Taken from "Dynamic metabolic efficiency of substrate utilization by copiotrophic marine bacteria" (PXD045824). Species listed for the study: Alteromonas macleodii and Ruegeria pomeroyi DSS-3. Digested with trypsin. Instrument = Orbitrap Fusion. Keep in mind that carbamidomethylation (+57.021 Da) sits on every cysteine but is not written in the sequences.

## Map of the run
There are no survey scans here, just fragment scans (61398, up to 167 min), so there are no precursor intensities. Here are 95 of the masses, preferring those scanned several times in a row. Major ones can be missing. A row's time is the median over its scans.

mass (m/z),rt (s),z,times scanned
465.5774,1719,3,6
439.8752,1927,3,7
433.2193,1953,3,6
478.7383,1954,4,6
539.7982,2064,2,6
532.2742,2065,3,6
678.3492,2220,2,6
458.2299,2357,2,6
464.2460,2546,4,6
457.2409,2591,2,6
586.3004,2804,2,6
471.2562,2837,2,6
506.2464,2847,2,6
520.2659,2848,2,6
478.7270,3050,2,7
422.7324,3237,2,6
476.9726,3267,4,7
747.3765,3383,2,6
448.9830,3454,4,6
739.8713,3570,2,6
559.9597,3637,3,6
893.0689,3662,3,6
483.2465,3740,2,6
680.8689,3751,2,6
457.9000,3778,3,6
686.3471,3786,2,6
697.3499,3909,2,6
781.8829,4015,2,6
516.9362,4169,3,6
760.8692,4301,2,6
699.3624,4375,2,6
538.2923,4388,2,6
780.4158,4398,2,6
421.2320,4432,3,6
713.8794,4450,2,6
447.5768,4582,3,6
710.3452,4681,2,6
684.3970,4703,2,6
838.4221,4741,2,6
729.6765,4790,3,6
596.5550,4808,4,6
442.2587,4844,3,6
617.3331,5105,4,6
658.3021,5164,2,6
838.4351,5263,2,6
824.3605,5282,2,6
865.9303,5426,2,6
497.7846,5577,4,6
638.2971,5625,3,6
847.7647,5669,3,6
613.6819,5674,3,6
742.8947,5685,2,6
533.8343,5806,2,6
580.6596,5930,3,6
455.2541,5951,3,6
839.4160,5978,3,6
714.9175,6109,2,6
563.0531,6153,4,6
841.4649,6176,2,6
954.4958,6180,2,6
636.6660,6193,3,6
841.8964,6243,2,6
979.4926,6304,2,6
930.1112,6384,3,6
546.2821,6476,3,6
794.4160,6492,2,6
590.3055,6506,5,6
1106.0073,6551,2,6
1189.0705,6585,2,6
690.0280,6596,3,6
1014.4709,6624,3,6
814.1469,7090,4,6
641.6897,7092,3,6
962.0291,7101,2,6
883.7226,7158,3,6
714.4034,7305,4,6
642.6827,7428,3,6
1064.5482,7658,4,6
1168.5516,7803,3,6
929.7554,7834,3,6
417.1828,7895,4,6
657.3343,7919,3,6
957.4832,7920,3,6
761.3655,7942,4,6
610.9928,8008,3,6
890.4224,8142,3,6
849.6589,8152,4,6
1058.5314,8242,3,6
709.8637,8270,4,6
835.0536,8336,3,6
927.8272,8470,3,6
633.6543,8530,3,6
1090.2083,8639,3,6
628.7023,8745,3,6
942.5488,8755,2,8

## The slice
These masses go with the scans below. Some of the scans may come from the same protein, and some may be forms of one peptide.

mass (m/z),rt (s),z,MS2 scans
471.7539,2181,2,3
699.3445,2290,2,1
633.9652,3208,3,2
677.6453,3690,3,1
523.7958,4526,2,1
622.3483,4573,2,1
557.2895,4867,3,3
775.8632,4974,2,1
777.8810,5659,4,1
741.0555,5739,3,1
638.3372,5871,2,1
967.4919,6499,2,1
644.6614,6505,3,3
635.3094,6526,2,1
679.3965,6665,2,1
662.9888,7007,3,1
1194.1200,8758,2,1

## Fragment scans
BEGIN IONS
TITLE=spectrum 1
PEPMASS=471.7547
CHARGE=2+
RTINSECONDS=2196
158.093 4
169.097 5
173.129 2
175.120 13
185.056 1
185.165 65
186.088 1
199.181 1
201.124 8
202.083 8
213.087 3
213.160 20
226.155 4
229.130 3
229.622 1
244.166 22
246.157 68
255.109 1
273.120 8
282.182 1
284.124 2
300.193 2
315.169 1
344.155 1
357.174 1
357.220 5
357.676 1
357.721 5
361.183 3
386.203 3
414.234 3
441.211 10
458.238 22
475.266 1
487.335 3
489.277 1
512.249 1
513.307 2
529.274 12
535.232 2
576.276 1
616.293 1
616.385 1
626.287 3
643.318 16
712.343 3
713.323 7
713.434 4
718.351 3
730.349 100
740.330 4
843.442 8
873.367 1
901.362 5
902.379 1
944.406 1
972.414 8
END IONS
Rank 1: VLSNAPDAR
Conf.: 99%
From: Aspartyl/glutamyl-tRNA(Asn/Gln) amidotransferase subunit C (gatC, Q5LP79)
Identified fragments:
ion	m/z
y1+	175.120
y2+	246.157
y3+	361.183
y4+	458.238
y4++	229.622
y5+	529.274
y6+	643.318
y7+	730.349
y8+	843.442
b2+	213.160
b3+	300.193
b4+	414.234
y1-NH3+	158.093
y2-NH3+	229.130
y3-NH3+	344.155
y4-NH3+	441.211
y5-NH3+	512.249
y6-NH3+	626.287
y7-H2O+	712.343
y7-NH3+	713.323
b3-H2O+	282.182
a2+	185.165
int(AP)	169.097
int(LS-CO)	173.129
int(NA)	186.088
int(LS)	201.124
int(SN)	202.083
int(PD)	213.087
int(SNA-H2O)	255.109
int(SNA)	273.120
int(APD)	284.124
int(LSN)	315.169
int(LSNA)	386.203

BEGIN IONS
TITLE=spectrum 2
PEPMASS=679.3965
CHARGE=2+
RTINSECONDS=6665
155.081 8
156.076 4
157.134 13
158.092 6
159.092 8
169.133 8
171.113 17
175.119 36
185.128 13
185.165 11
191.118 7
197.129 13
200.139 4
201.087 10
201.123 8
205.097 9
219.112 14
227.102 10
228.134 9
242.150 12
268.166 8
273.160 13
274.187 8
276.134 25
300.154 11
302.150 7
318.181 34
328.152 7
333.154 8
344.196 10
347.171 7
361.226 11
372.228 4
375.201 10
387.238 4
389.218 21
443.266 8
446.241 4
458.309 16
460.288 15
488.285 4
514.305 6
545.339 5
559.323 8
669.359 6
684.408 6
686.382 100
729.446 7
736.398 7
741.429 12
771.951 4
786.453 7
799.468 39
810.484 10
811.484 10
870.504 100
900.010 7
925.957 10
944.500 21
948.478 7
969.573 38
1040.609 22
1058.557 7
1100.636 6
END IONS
Rank 1: LGFAVALPETIAR
Conf.: 99%
From: threonine-phosphate decarboxylase (cobC, Q3V7J2)
Identified fragments:
ion	m/z
y1+	175.119
y4+	460.288
y6+	686.382
y7+	799.468
y8+	870.504
y9+	969.573
y10+	1040.609
b2+	171.113
b3+	318.181
b4+	389.218
b5+	488.285
b6+	559.323
y1-NH3+	158.092
y4-NH3+	443.266
y6-NH3+	669.359
a4+	361.226
int(AL-CO)	157.134
int(AL)	185.128
int(FA-CO)	191.118
int(GF)	205.097
int(FA)	219.112
int(PE)	227.102
int(AVA)	242.150
int(GFA)	276.134
int(PET)	328.152
int(GFAV)	375.201

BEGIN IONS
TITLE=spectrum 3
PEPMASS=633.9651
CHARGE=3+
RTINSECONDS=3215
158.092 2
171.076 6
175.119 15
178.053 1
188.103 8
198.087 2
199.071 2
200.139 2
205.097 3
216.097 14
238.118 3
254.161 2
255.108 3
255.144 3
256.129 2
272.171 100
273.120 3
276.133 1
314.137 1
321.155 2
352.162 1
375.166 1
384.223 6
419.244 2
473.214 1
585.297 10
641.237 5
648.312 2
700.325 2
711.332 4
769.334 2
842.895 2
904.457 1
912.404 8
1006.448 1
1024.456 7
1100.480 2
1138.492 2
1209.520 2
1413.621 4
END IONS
Rank 1: NTGFANPSAKPDDPTDPR
Conf.: 90%
From: threonine-phosphate decarboxylase (cobC, Q3V7J2)
Identified fragments:
ion	m/z
y1+	175.119
y2+	272.171
y5+	585.297
y6+	700.325
y8+	912.404
y12++	648.312
y16++	842.895
b2+	216.097
b3+	273.120
y1-NH3+	158.092
y2-H2O+	254.161
y2-NH3+	255.144
b2-H2O+	198.087
b2-NH3+	199.071
b3-H2O+	255.108
b5-H2O+	473.214
a2+	188.103
int(AK)	200.139
int(GF)	205.097
int(PSA-H2O)	238.118
int(PSA)	256.129
int(GFA)	276.133
int(PSAK)	384.223
int(PDDPTD)	641.237

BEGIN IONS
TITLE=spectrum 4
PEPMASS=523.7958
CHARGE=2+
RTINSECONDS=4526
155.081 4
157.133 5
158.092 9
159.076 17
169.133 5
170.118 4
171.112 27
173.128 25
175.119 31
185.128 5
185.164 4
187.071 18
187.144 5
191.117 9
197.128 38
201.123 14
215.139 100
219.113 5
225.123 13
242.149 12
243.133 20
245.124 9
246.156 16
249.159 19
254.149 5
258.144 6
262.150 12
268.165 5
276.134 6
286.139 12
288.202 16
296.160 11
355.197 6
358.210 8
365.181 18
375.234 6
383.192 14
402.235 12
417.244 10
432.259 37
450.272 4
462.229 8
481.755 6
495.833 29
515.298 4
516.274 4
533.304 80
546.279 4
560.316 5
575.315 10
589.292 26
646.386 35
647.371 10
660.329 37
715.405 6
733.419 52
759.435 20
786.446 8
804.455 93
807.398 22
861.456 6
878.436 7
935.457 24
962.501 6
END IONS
Rank 1: EIASLTGLSR
Conf.: 99%
From: Transcriptional regulator, GntR family (SPO1842, Q5LSC6)
Identified fragments:
ion	m/z
y1+	175.119
y2+	262.150
y3+	375.234
y4+	432.259
y5+	533.304
y6+	646.386
y7+	733.419
y8+	804.455
b2+	243.133
y1-NH3+	158.092
y2-NH3+	245.124
y3-NH3+	358.210
y5-NH3+	516.274
y7-H2O+	715.405
y8-H2O+	786.446
y9-H2O++	450.272
b2-H2O+	225.123
b3-H2O+	296.160
b4-H2O+	383.192
a2+	215.139
int(IA-CO)	157.133
int(AS)	159.076
int(SL-CO)	173.128
int(IA)	185.128
int(SL)	201.123
int(GLS)	258.144
Probably co-isolated: LGAFAGDELR (2+), giving b2+ 171.112, b3+ 242.149, y2+ 288.202, y3+ 417.244, y5+ 589.292, y6+ 660.329, y7+ 807.398, y8+ 878.436, y9+ 935.457

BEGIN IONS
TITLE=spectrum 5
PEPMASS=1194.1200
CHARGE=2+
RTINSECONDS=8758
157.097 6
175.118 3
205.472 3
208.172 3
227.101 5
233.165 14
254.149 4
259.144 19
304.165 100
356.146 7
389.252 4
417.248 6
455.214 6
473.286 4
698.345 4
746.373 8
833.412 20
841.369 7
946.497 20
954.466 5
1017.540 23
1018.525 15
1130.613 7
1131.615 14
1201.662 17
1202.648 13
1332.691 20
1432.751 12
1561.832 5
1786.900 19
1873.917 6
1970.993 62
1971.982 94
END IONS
Rank 1: GVFIPSPEEVMALALSSGEQVAR
Conf.: 99%
From: Transcriptional regulator, GntR family (SPO1842, Q5LSC6)
Identified fragments:
ion	m/z
y1+	175.118
y4+	473.286
y7+	746.373
y8+	833.412
y9+	946.497
y10+	1017.540
y11+	1130.613
y12+	1201.662
y13+	1332.691
y17+	1786.900
y18+	1873.917
y19+	1970.993
b2+	157.097
b3+	304.165
b4+	417.248
a4+	389.252
int(PE)	227.101
int(PEE)	356.146
int(PEEV)	455.214
y19+ isotope	1971.982

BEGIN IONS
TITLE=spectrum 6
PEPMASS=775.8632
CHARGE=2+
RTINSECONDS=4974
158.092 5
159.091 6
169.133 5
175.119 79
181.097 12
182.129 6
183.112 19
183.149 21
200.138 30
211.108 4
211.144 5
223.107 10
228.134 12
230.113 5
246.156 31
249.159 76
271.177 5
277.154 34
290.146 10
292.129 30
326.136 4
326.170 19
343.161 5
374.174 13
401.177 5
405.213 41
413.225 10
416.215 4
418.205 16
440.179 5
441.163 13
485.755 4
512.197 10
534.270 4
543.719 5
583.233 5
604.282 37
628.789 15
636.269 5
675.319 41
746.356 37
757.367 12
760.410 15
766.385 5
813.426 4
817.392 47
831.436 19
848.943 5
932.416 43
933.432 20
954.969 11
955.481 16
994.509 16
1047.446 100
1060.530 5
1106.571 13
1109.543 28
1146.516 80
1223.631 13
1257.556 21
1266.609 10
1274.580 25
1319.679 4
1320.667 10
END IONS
Rank 1: LYQVDDAAAWQDR
Conf.: 99%
From: threonine-phosphate decarboxylase (cobC, Q3V7J2)
Identified fragments:
ion	m/z
y1+	175.119
y2+	290.146
y3+	418.205
y4+	604.282
y5+	675.319
y6+	746.356
y7+	817.392
y8+	932.416
y9+	1047.446
y10+	1146.516
y11+	1274.580
b2+	277.154
b3+	405.213
y1-NH3+	158.092
y3-NH3+	401.177
y11-NH3+	1257.556
y11-H2O++	628.789
a2+	249.159
int(QV-CO)	200.138
int(QV)	228.134
int(YQ)	292.129
int(QVD)	343.161
imm(W)	159.091

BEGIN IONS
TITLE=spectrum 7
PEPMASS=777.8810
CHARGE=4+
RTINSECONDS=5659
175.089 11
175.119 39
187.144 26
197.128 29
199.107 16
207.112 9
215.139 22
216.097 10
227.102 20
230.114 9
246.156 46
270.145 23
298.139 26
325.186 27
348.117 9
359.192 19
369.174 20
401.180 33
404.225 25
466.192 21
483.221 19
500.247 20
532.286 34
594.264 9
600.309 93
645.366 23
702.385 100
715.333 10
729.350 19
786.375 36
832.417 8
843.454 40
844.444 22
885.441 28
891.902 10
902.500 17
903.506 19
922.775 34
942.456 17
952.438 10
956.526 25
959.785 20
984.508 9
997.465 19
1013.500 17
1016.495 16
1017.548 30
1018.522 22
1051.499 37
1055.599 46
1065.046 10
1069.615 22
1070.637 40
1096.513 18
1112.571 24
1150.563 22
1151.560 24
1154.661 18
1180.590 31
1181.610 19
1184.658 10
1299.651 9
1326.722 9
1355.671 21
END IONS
Rank 1: ITQPTYNEHAAAFTAHGWQVVADGPAEAR
Conf.: 90%
From: threonine-phosphate decarboxylase (cobC, Q3V7J2)
Identified fragments:
ion	m/z
y1+	175.119
y2+	246.156
y6+	600.309
y7+	715.333
y8+	786.375
y9+	885.441
y10+	984.508
y11+	1112.571
y13+	1355.671
y26+++	922.775
b2+	215.139
b2-H2O+	197.128
b3-H2O+	325.186
a2+	187.144
int(PAE)	298.139
int(PAEA)	369.174
Probably co-isolated: TNNAVVIGSWAPVAR (2+), giving b2+ 216.097, b4+ 401.180, b5+ 500.247, y9+ 956.526, y10+ 1055.599, y11+ 1154.661

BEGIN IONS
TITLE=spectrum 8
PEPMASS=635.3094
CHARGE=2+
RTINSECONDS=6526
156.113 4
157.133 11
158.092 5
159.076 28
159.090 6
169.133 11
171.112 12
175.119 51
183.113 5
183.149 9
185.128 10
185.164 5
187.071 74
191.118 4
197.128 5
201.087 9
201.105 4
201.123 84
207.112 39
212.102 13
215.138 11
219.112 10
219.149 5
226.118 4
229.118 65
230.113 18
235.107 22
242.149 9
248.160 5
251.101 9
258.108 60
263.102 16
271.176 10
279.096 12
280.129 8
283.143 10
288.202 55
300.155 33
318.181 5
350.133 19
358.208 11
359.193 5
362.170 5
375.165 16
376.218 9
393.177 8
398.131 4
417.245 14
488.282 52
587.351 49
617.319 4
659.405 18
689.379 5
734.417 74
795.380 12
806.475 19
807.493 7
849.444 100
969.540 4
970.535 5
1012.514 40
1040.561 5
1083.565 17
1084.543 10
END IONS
Rank 1: ADAYDFVAELR
Conf.: 99%
From: Transcriptional regulator, GntR family (SPO1842, Q5LSC6)
Identified fragments:
ion	m/z
y1+	175.119
y2+	288.202
y3+	417.245
y4+	488.282
y5+	587.351
y6+	734.417
y7+	849.444
y8+	1012.514
b2+	187.071
b3+	258.108
y1-NH3+	158.092
y2-NH3+	271.176
a2+	159.076
a3+	230.113
int(VA)	171.112
int(AE)	201.087
int(AY-CO)	207.112
int(AY)	235.107
int(YD-CO)	251.101
int(DF)	263.102
int(YD)	279.096
int(FVA)	318.181
int(DAY)	350.133
int(DFV)	362.170
Probably co-isolated: DLAYFGIIQTK (2+), giving b2+ 229.118, y2+ 248.160, b3+ 300.155, y3+ 376.218, y6+ 659.405, y7+ 806.475, y8+ 969.540

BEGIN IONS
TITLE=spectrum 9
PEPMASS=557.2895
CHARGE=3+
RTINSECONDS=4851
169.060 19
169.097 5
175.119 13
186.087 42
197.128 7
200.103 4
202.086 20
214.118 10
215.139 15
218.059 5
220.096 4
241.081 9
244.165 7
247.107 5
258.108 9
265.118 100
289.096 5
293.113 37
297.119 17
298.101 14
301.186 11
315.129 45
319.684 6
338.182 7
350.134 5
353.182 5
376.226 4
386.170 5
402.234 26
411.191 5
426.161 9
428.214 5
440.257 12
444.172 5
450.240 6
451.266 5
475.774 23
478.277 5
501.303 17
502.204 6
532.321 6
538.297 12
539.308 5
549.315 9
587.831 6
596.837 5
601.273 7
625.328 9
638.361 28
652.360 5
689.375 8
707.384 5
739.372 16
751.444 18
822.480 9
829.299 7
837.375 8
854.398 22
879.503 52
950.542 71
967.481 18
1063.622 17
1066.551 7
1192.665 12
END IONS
Rank 1: YEGQEIAGALHVTGPK
Conf.: 99%
From: Methyltransferase, FkbM family (SPO0767, Q5LVD5)
Identified fragments:
ion	m/z
y2+	244.165
y3+	301.186
y4+	402.234
y5+	501.303
y6+	638.361
y6++	319.684
y7+	751.444
y7++	376.226
y8+	822.480
y9+	879.503
y9++	440.257
y10+	950.542
y10++	475.774
y11+	1063.622
y11++	532.321
y12+	1192.665
y12++	596.837
y14++	689.375
b2+	293.113
b3+	350.134
y12-H2O++	587.831
a2+	265.118
int(GQ)	186.087
int(AGA)	200.103
int(QE)	258.108
int(EGQ-H2O)	297.119
int(EGQ)	315.129
int(GQEI)	428.214
int(EGQE)	444.172
Probably co-isolated: AAAAGCVVIDNSSLYR (3+), giving y1+ 175.119, b3+ 214.118, y2+ 338.182, y3+ 451.266, b6+ 502.204, y4+ 538.297, b7+ 601.273, y5+ 625.328, y6+ 739.372, y7+ 854.398, y8+ 967.481, y9+ 1066.551

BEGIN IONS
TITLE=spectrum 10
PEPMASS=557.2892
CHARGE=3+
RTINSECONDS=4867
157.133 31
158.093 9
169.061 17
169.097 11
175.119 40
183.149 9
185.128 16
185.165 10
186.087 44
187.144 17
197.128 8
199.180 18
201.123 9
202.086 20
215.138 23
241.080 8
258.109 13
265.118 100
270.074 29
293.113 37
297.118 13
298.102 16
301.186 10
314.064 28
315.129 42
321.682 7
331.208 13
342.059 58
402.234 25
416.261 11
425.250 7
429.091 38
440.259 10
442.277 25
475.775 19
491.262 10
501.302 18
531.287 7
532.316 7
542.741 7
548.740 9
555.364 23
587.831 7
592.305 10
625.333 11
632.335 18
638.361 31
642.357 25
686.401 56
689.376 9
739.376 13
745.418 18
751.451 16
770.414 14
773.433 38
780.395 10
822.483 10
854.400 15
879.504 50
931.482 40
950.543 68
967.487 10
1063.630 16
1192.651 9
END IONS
The same precursor as scan 9 and at about the same time. Recurring here: that scan's y8+, y9+, y9++, y10+, y10++, y11+, y11++ and y14++.
Rank 1: YEGQEIAGALHVTGPK
Conf.: 99%
From: Methyltransferase, FkbM family (SPO0767, Q5LVD5)
Identified fragments:
ion	m/z
y3+	301.186
y4+	402.234
y5+	501.302
y6+	638.361
y7+	751.451
y8+	822.483
y9+	879.504
y9++	440.259
y10+	950.543
y10++	475.775
y11+	1063.630
y11++	532.316
y14++	689.376
b2+	293.113
y12-H2O++	587.831
a2+	265.118
int(EGQ-H2O)	297.118
int(EGQ)	315.129
Probably co-isolated: AAAAGCVVIDNSSLYR (3+), giving y1+ 175.119, y5+ 625.333, y6+ 739.376, y7+ 854.400, y8+ 967.487

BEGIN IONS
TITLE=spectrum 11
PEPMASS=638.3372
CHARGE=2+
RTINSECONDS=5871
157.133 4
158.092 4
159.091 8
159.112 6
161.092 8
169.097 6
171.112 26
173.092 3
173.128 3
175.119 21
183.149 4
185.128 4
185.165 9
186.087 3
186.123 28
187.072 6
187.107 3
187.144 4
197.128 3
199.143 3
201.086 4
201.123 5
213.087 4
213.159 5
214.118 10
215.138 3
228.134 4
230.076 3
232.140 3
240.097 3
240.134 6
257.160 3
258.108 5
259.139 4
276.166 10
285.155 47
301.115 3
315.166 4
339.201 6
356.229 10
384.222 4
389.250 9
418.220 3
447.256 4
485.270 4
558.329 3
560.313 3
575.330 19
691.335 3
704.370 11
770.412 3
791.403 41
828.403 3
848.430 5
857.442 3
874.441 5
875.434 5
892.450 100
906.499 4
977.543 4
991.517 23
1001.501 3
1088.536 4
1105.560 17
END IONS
Rank 1: GLNVTSEWLTR
Conf.: 99%
From: Transcriptional regulator, GntR family (SPO1842, Q5LSC6)
Identified fragments:
ion	m/z
y1+	175.119
y2+	276.166
y3+	389.250
y4+	575.330
y5+	704.370
y6+	791.403
y7+	892.450
y8+	991.517
y9+	1105.560
b2+	171.112
b3+	285.155
b4+	384.222
b5+	485.270
y1-NH3+	158.092
y2-NH3+	259.139
y7-H2O+	874.441
y9-NH3+	1088.536
a3+	257.160
a4+	356.229
int(VT-CO)	173.128
int(NV-CO)	186.123
int(LT-CO)	187.144
int(LT-H2O)	197.128
int(VT)	201.123
int(NV)	214.118
int(LT)	215.138
int(LN)	228.134
int(NVT)	315.166
imm(W)	159.091

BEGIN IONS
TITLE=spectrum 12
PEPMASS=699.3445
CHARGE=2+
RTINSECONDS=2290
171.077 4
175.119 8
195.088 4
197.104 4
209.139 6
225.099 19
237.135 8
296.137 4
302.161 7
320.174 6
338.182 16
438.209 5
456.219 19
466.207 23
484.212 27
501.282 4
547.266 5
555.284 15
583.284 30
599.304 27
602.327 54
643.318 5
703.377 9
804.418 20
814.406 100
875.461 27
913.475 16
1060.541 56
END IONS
Rank 1: STASHVPDTPQTR via the M+1 peak
Conf.: 90%
From: AMP nucleosidase (SPO3342, Q5LN70)
Identified fragments:
ion	m/z
y1+	175.119
y4+	501.282
y5+	602.327
y7+	814.406
y8+	913.475
b5+	484.212
b6+	583.284
b2-H2O+	171.077
b5-H2O+	466.207
a5+	456.219
int(SH-CO)	197.104
int(HV-CO)	209.139
int(SH)	225.099
int(HV)	237.135
int(ASH)	296.137

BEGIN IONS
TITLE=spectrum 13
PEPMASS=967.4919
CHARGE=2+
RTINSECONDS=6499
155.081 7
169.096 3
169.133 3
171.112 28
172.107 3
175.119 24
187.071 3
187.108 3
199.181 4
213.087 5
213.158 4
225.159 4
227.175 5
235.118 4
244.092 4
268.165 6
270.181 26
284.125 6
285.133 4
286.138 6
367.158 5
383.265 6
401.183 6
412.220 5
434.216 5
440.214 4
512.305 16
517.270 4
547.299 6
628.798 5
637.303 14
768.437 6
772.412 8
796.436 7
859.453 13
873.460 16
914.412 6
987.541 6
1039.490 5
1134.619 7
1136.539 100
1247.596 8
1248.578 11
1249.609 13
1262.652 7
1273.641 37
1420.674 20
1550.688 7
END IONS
Rank 1: AVVLEFHPEAYEIAGMR via the M+2 peak
Conf.: 99%
From: Methyltransferase, FkbM family (SPO0767, Q5LVD5)
Identified fragments:
ion	m/z
y1+	175.119
y4+	434.216
y5+	547.299
y9+	1039.490
y10+	1136.539
y11++	637.303
y12+	1420.674
b2+	171.112
b3+	270.181
b4+	383.265
b5+	512.305
b7+	796.436
a7+	768.437
int(VL)	213.158
int(HP)	235.118
int(FH)	285.133

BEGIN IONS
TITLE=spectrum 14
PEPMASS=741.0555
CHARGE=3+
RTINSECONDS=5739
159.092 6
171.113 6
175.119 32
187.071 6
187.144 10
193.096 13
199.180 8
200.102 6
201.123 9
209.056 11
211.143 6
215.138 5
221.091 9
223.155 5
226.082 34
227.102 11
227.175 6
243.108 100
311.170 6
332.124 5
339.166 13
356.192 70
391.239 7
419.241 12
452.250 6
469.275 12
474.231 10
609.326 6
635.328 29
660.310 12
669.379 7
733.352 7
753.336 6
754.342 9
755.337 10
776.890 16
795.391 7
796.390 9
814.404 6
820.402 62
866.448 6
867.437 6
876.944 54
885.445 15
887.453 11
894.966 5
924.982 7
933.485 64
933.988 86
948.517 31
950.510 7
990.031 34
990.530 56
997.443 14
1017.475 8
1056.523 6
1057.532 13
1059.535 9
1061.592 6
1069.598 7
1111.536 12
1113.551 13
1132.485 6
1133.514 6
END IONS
Rank 1: NQILISAPDRPESMPFHIR
Conf.: 99%
From: Methyltransferase, FkbM family (SPO0767, Q5LVD5)
Identified fragments:
ion	m/z
y1+	175.119
y5+	669.379
y7+	887.453
y9+	1113.551
y10++	635.328
y14++	820.402
y15++	876.944
y16++	933.485
y17++	990.031
b2+	243.108
b3+	356.192
b4+	469.275
b14++	776.890
b2-NH3+	226.082
b3-NH3+	339.166
b4-NH3+	452.250
int(IL-CO)	199.180
int(IS)	201.123
int(PE)	227.102
int(IL)	227.175
y16++ isotope	933.988
y17++ isotope	990.530

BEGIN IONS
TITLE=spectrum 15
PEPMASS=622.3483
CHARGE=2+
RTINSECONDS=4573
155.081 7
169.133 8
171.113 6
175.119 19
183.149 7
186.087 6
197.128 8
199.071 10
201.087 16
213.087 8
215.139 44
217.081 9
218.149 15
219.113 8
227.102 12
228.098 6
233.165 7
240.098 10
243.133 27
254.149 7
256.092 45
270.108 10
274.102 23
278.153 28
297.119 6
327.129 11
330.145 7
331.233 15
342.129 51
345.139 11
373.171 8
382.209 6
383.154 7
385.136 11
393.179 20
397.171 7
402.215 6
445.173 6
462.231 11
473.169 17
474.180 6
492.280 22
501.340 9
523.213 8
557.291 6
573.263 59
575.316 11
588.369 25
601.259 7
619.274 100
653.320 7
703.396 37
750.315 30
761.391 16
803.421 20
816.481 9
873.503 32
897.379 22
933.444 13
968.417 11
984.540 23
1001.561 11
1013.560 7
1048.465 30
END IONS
Rank 1: IEQGIDSGLLAK
Conf.: 99%
From: Transcriptional regulator, GntR family (SPO1842, Q5LSC6)
Identified fragments:
ion	m/z
y2+	218.149
y3+	331.233
y5+	501.340
y6+	588.369
y7+	703.396
y8+	816.481
y9+	873.503
y10+	1001.561
b2+	243.133
y10-NH3+	984.540
y10-H2O++	492.280
y11-NH3++	557.291
a2+	215.139
int(GIDS)	373.171
Probably co-isolated: GSEAFMPEDMK (2+), giving b3+ 274.102, y2+ 278.153, b4+ 345.139, y3+ 393.179, y5+ 619.274, y6+ 750.315, y7+ 897.379, y8+ 968.417

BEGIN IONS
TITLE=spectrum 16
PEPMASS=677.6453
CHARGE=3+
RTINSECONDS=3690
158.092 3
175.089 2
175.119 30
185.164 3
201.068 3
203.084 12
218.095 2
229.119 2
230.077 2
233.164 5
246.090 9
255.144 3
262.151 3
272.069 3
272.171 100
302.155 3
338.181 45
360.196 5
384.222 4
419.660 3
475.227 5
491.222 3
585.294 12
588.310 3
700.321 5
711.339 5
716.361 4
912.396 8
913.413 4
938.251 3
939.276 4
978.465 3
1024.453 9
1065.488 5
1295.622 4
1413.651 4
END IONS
Compared with scan 3, this peptide measures about 131.04 Da heavier. The peaks in common include scan 3's y1+, y2+, y5+, y6+ and y8+.
Rank 1: MNTGFANPSAKPDDPTDPR
Conf.: 90%
From: threonine-phosphate decarboxylase (cobC, Q3V7J2)
Identified fragments:
ion	m/z
y1+	175.119
y2+	272.171
y5+	585.294
y6+	700.321
y8+	912.396
y12+	1295.622
b2+	246.090
y1-NH3+	158.092
y2-NH3+	255.144
a2+	218.095
int(PSAK)	384.222

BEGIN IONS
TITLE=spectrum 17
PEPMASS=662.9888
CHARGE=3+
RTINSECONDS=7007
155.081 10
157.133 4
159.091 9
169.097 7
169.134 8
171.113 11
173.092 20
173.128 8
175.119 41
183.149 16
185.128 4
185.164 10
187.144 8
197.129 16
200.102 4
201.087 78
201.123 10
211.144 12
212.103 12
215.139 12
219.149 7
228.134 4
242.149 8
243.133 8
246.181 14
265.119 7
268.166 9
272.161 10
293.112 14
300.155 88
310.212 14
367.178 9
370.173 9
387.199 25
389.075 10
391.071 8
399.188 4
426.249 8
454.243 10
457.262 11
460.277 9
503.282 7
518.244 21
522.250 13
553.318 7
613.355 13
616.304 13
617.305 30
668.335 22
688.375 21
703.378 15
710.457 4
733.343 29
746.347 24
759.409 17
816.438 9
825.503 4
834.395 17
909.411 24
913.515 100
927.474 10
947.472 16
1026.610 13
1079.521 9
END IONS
Rank 1: no peptide assigned

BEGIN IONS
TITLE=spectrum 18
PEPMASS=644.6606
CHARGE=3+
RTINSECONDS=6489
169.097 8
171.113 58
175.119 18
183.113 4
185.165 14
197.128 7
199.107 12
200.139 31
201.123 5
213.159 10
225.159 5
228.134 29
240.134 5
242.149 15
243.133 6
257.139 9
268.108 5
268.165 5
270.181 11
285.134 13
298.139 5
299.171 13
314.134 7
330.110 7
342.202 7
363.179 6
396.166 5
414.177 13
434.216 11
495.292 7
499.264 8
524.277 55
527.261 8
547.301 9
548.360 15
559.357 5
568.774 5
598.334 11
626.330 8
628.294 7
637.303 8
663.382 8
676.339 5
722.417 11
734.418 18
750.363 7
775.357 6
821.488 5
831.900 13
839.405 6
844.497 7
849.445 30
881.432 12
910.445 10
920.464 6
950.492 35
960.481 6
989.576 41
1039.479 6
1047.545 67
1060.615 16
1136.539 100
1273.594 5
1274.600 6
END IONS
Rank 1: AVVLEFHPEAYEIAGMR
Conf.: 99%
From: Methyltransferase, FkbM family (SPO0767, Q5LVD5)
Identified fragments:
ion	m/z
y1+	175.119
y3+	363.179
y4+	434.216
y5+	547.301
y6+	676.339
y7+	839.405
y8+	910.445
y9+	1039.479
y10+	1136.539
y10++	568.774
y11+	1273.594
y11++	637.303
y13++	775.357
y14++	831.900
y15++	881.432
b2+	171.113
b3+	270.181
y11-H2O++	628.294
int(PEA)	298.139
int(VLE)	342.202
int(EFH-H2O)	396.166
int(EFH)	414.177
int(LEFH)	527.261
y11+ isotope	1274.600
Probably co-isolated: GALPTDADFLLR (2+), giving b3+ 242.149, y5+ 663.382, y6+ 734.418, y7+ 849.445, y8+ 950.492, y9+ 1047.545

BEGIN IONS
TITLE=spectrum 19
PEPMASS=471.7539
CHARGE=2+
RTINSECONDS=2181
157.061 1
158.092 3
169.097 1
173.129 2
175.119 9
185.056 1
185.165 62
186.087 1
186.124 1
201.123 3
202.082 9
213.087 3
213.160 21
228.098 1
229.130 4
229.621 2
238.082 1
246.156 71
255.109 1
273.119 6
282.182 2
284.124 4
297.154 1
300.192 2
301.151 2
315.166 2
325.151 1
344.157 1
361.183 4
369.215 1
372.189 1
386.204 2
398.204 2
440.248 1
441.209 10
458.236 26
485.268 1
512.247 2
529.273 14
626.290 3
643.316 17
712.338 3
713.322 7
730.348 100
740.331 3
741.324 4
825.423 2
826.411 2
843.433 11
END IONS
The same precursor as scan 1 and at about the same time. Shared peaks include that scan's y2+, y3+, y4+, y4++, y5+, y6+, y7+ and y8+.
Rank 1: VLSNAPDAR
Conf.: 99%
From: Aspartyl/glutamyl-tRNA(Asn/Gln) amidotransferase subunit C (gatC, Q5LP79)
Identified fragments:
ion	m/z
y1+	175.119
y2+	246.156
y3+	361.183
y4+	458.236
y4++	229.621
y5+	529.273
y6+	643.316
y7+	730.348
y8+	843.433
b2+	213.160
b3+	300.192
b5+	485.268
y1-NH3+	158.092
y2-NH3+	229.130
y3-NH3+	344.157
y4-NH3+	441.209
y5-NH3+	512.247
y6-NH3+	626.290
y7-H2O+	712.338
y7-NH3+	713.322
y8-H2O+	825.423
y8-NH3+	826.411
b3-H2O+	282.182
a2+	185.165
int(AP)	169.097
int(LS-CO)	173.129
int(NA)	186.087
int(LS)	201.123
int(SN)	202.082
int(PD)	213.087
int(SNA-H2O)	255.109
int(SNA)	273.119
int(APD)	284.124
int(LSN-H2O)	297.154
int(LSN)	315.166
int(LSNA)	386.204

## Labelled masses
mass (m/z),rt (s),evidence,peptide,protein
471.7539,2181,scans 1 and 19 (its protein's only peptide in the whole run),VLSNAPDAR,gatC (rests on one peptide)
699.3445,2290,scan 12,STASHVPDTPQTR via the M+1 peak,AMP nucleosidase (Q5LN70)
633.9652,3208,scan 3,NTGFANPSAKPDDPTDPR,cobC
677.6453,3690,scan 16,MNTGFANPSAKPDDPTDPR,cobC
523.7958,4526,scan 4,EIASLTGLSR,"Transcriptional regulator, GntR family (Q5LSC6)"
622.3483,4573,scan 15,IEQGIDSGLLAK,"Transcriptional regulator, GntR family (Q5LSC6)"
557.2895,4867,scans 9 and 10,YEGQEIAGALHVTGPK,"Methyltransferase, FkbM family (Q5LVD5)"
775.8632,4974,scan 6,LYQVDDAAAWQDR,cobC
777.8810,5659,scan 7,ITQPTYNEHAAAFTAHGWQVVADGPAEAR,cobC
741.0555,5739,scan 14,NQILISAPDRPESMPFHIR,"Methyltransferase, FkbM family (Q5LVD5)"
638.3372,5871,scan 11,GLNVTSEWLTR,"Transcriptional regulator, GntR family (Q5LSC6)"
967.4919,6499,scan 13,AVVLEFHPEAYEIAGMR via the M+2 peak,"Methyltransferase, FkbM family (Q5LVD5)"
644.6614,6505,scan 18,AVVLEFHPEAYEIAGMR,"Methyltransferase, FkbM family (Q5LVD5)"
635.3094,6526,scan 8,ADAYDFVAELR,"Transcriptional regulator, GntR family (Q5LSC6)"
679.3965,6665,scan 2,LGFAVALPETIAR,cobC
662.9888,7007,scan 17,not assigned,-
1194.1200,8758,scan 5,GVFIPSPEEVMALALSSGEQVAR,"Transcriptional regulator, GntR family (Q5LSC6)"

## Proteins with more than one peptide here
- Scans 2, 3, 6, 7 and 16: 5 peptides of threonine-phosphate decarboxylase (cobC, Q3V7J2). These scans cover residues 1-19, 116-144, 208-220 and 282-294 of its 329 residues.
- Scans 4, 5, 8, 11 and 15: 5 peptides of Transcriptional regulator, GntR family (SPO1842, Q5LSC6). These scans cover residues 34-45, 54-63, 114-147 and 244-254 of its 258 residues.
- Scans 9, 10, 13, 14 and 18: 3 peptides of Methyltransferase, FkbM family (SPO0767, Q5LVD5). These scans cover residues 35-50, 106-124 and 184-200 of its 230 residues.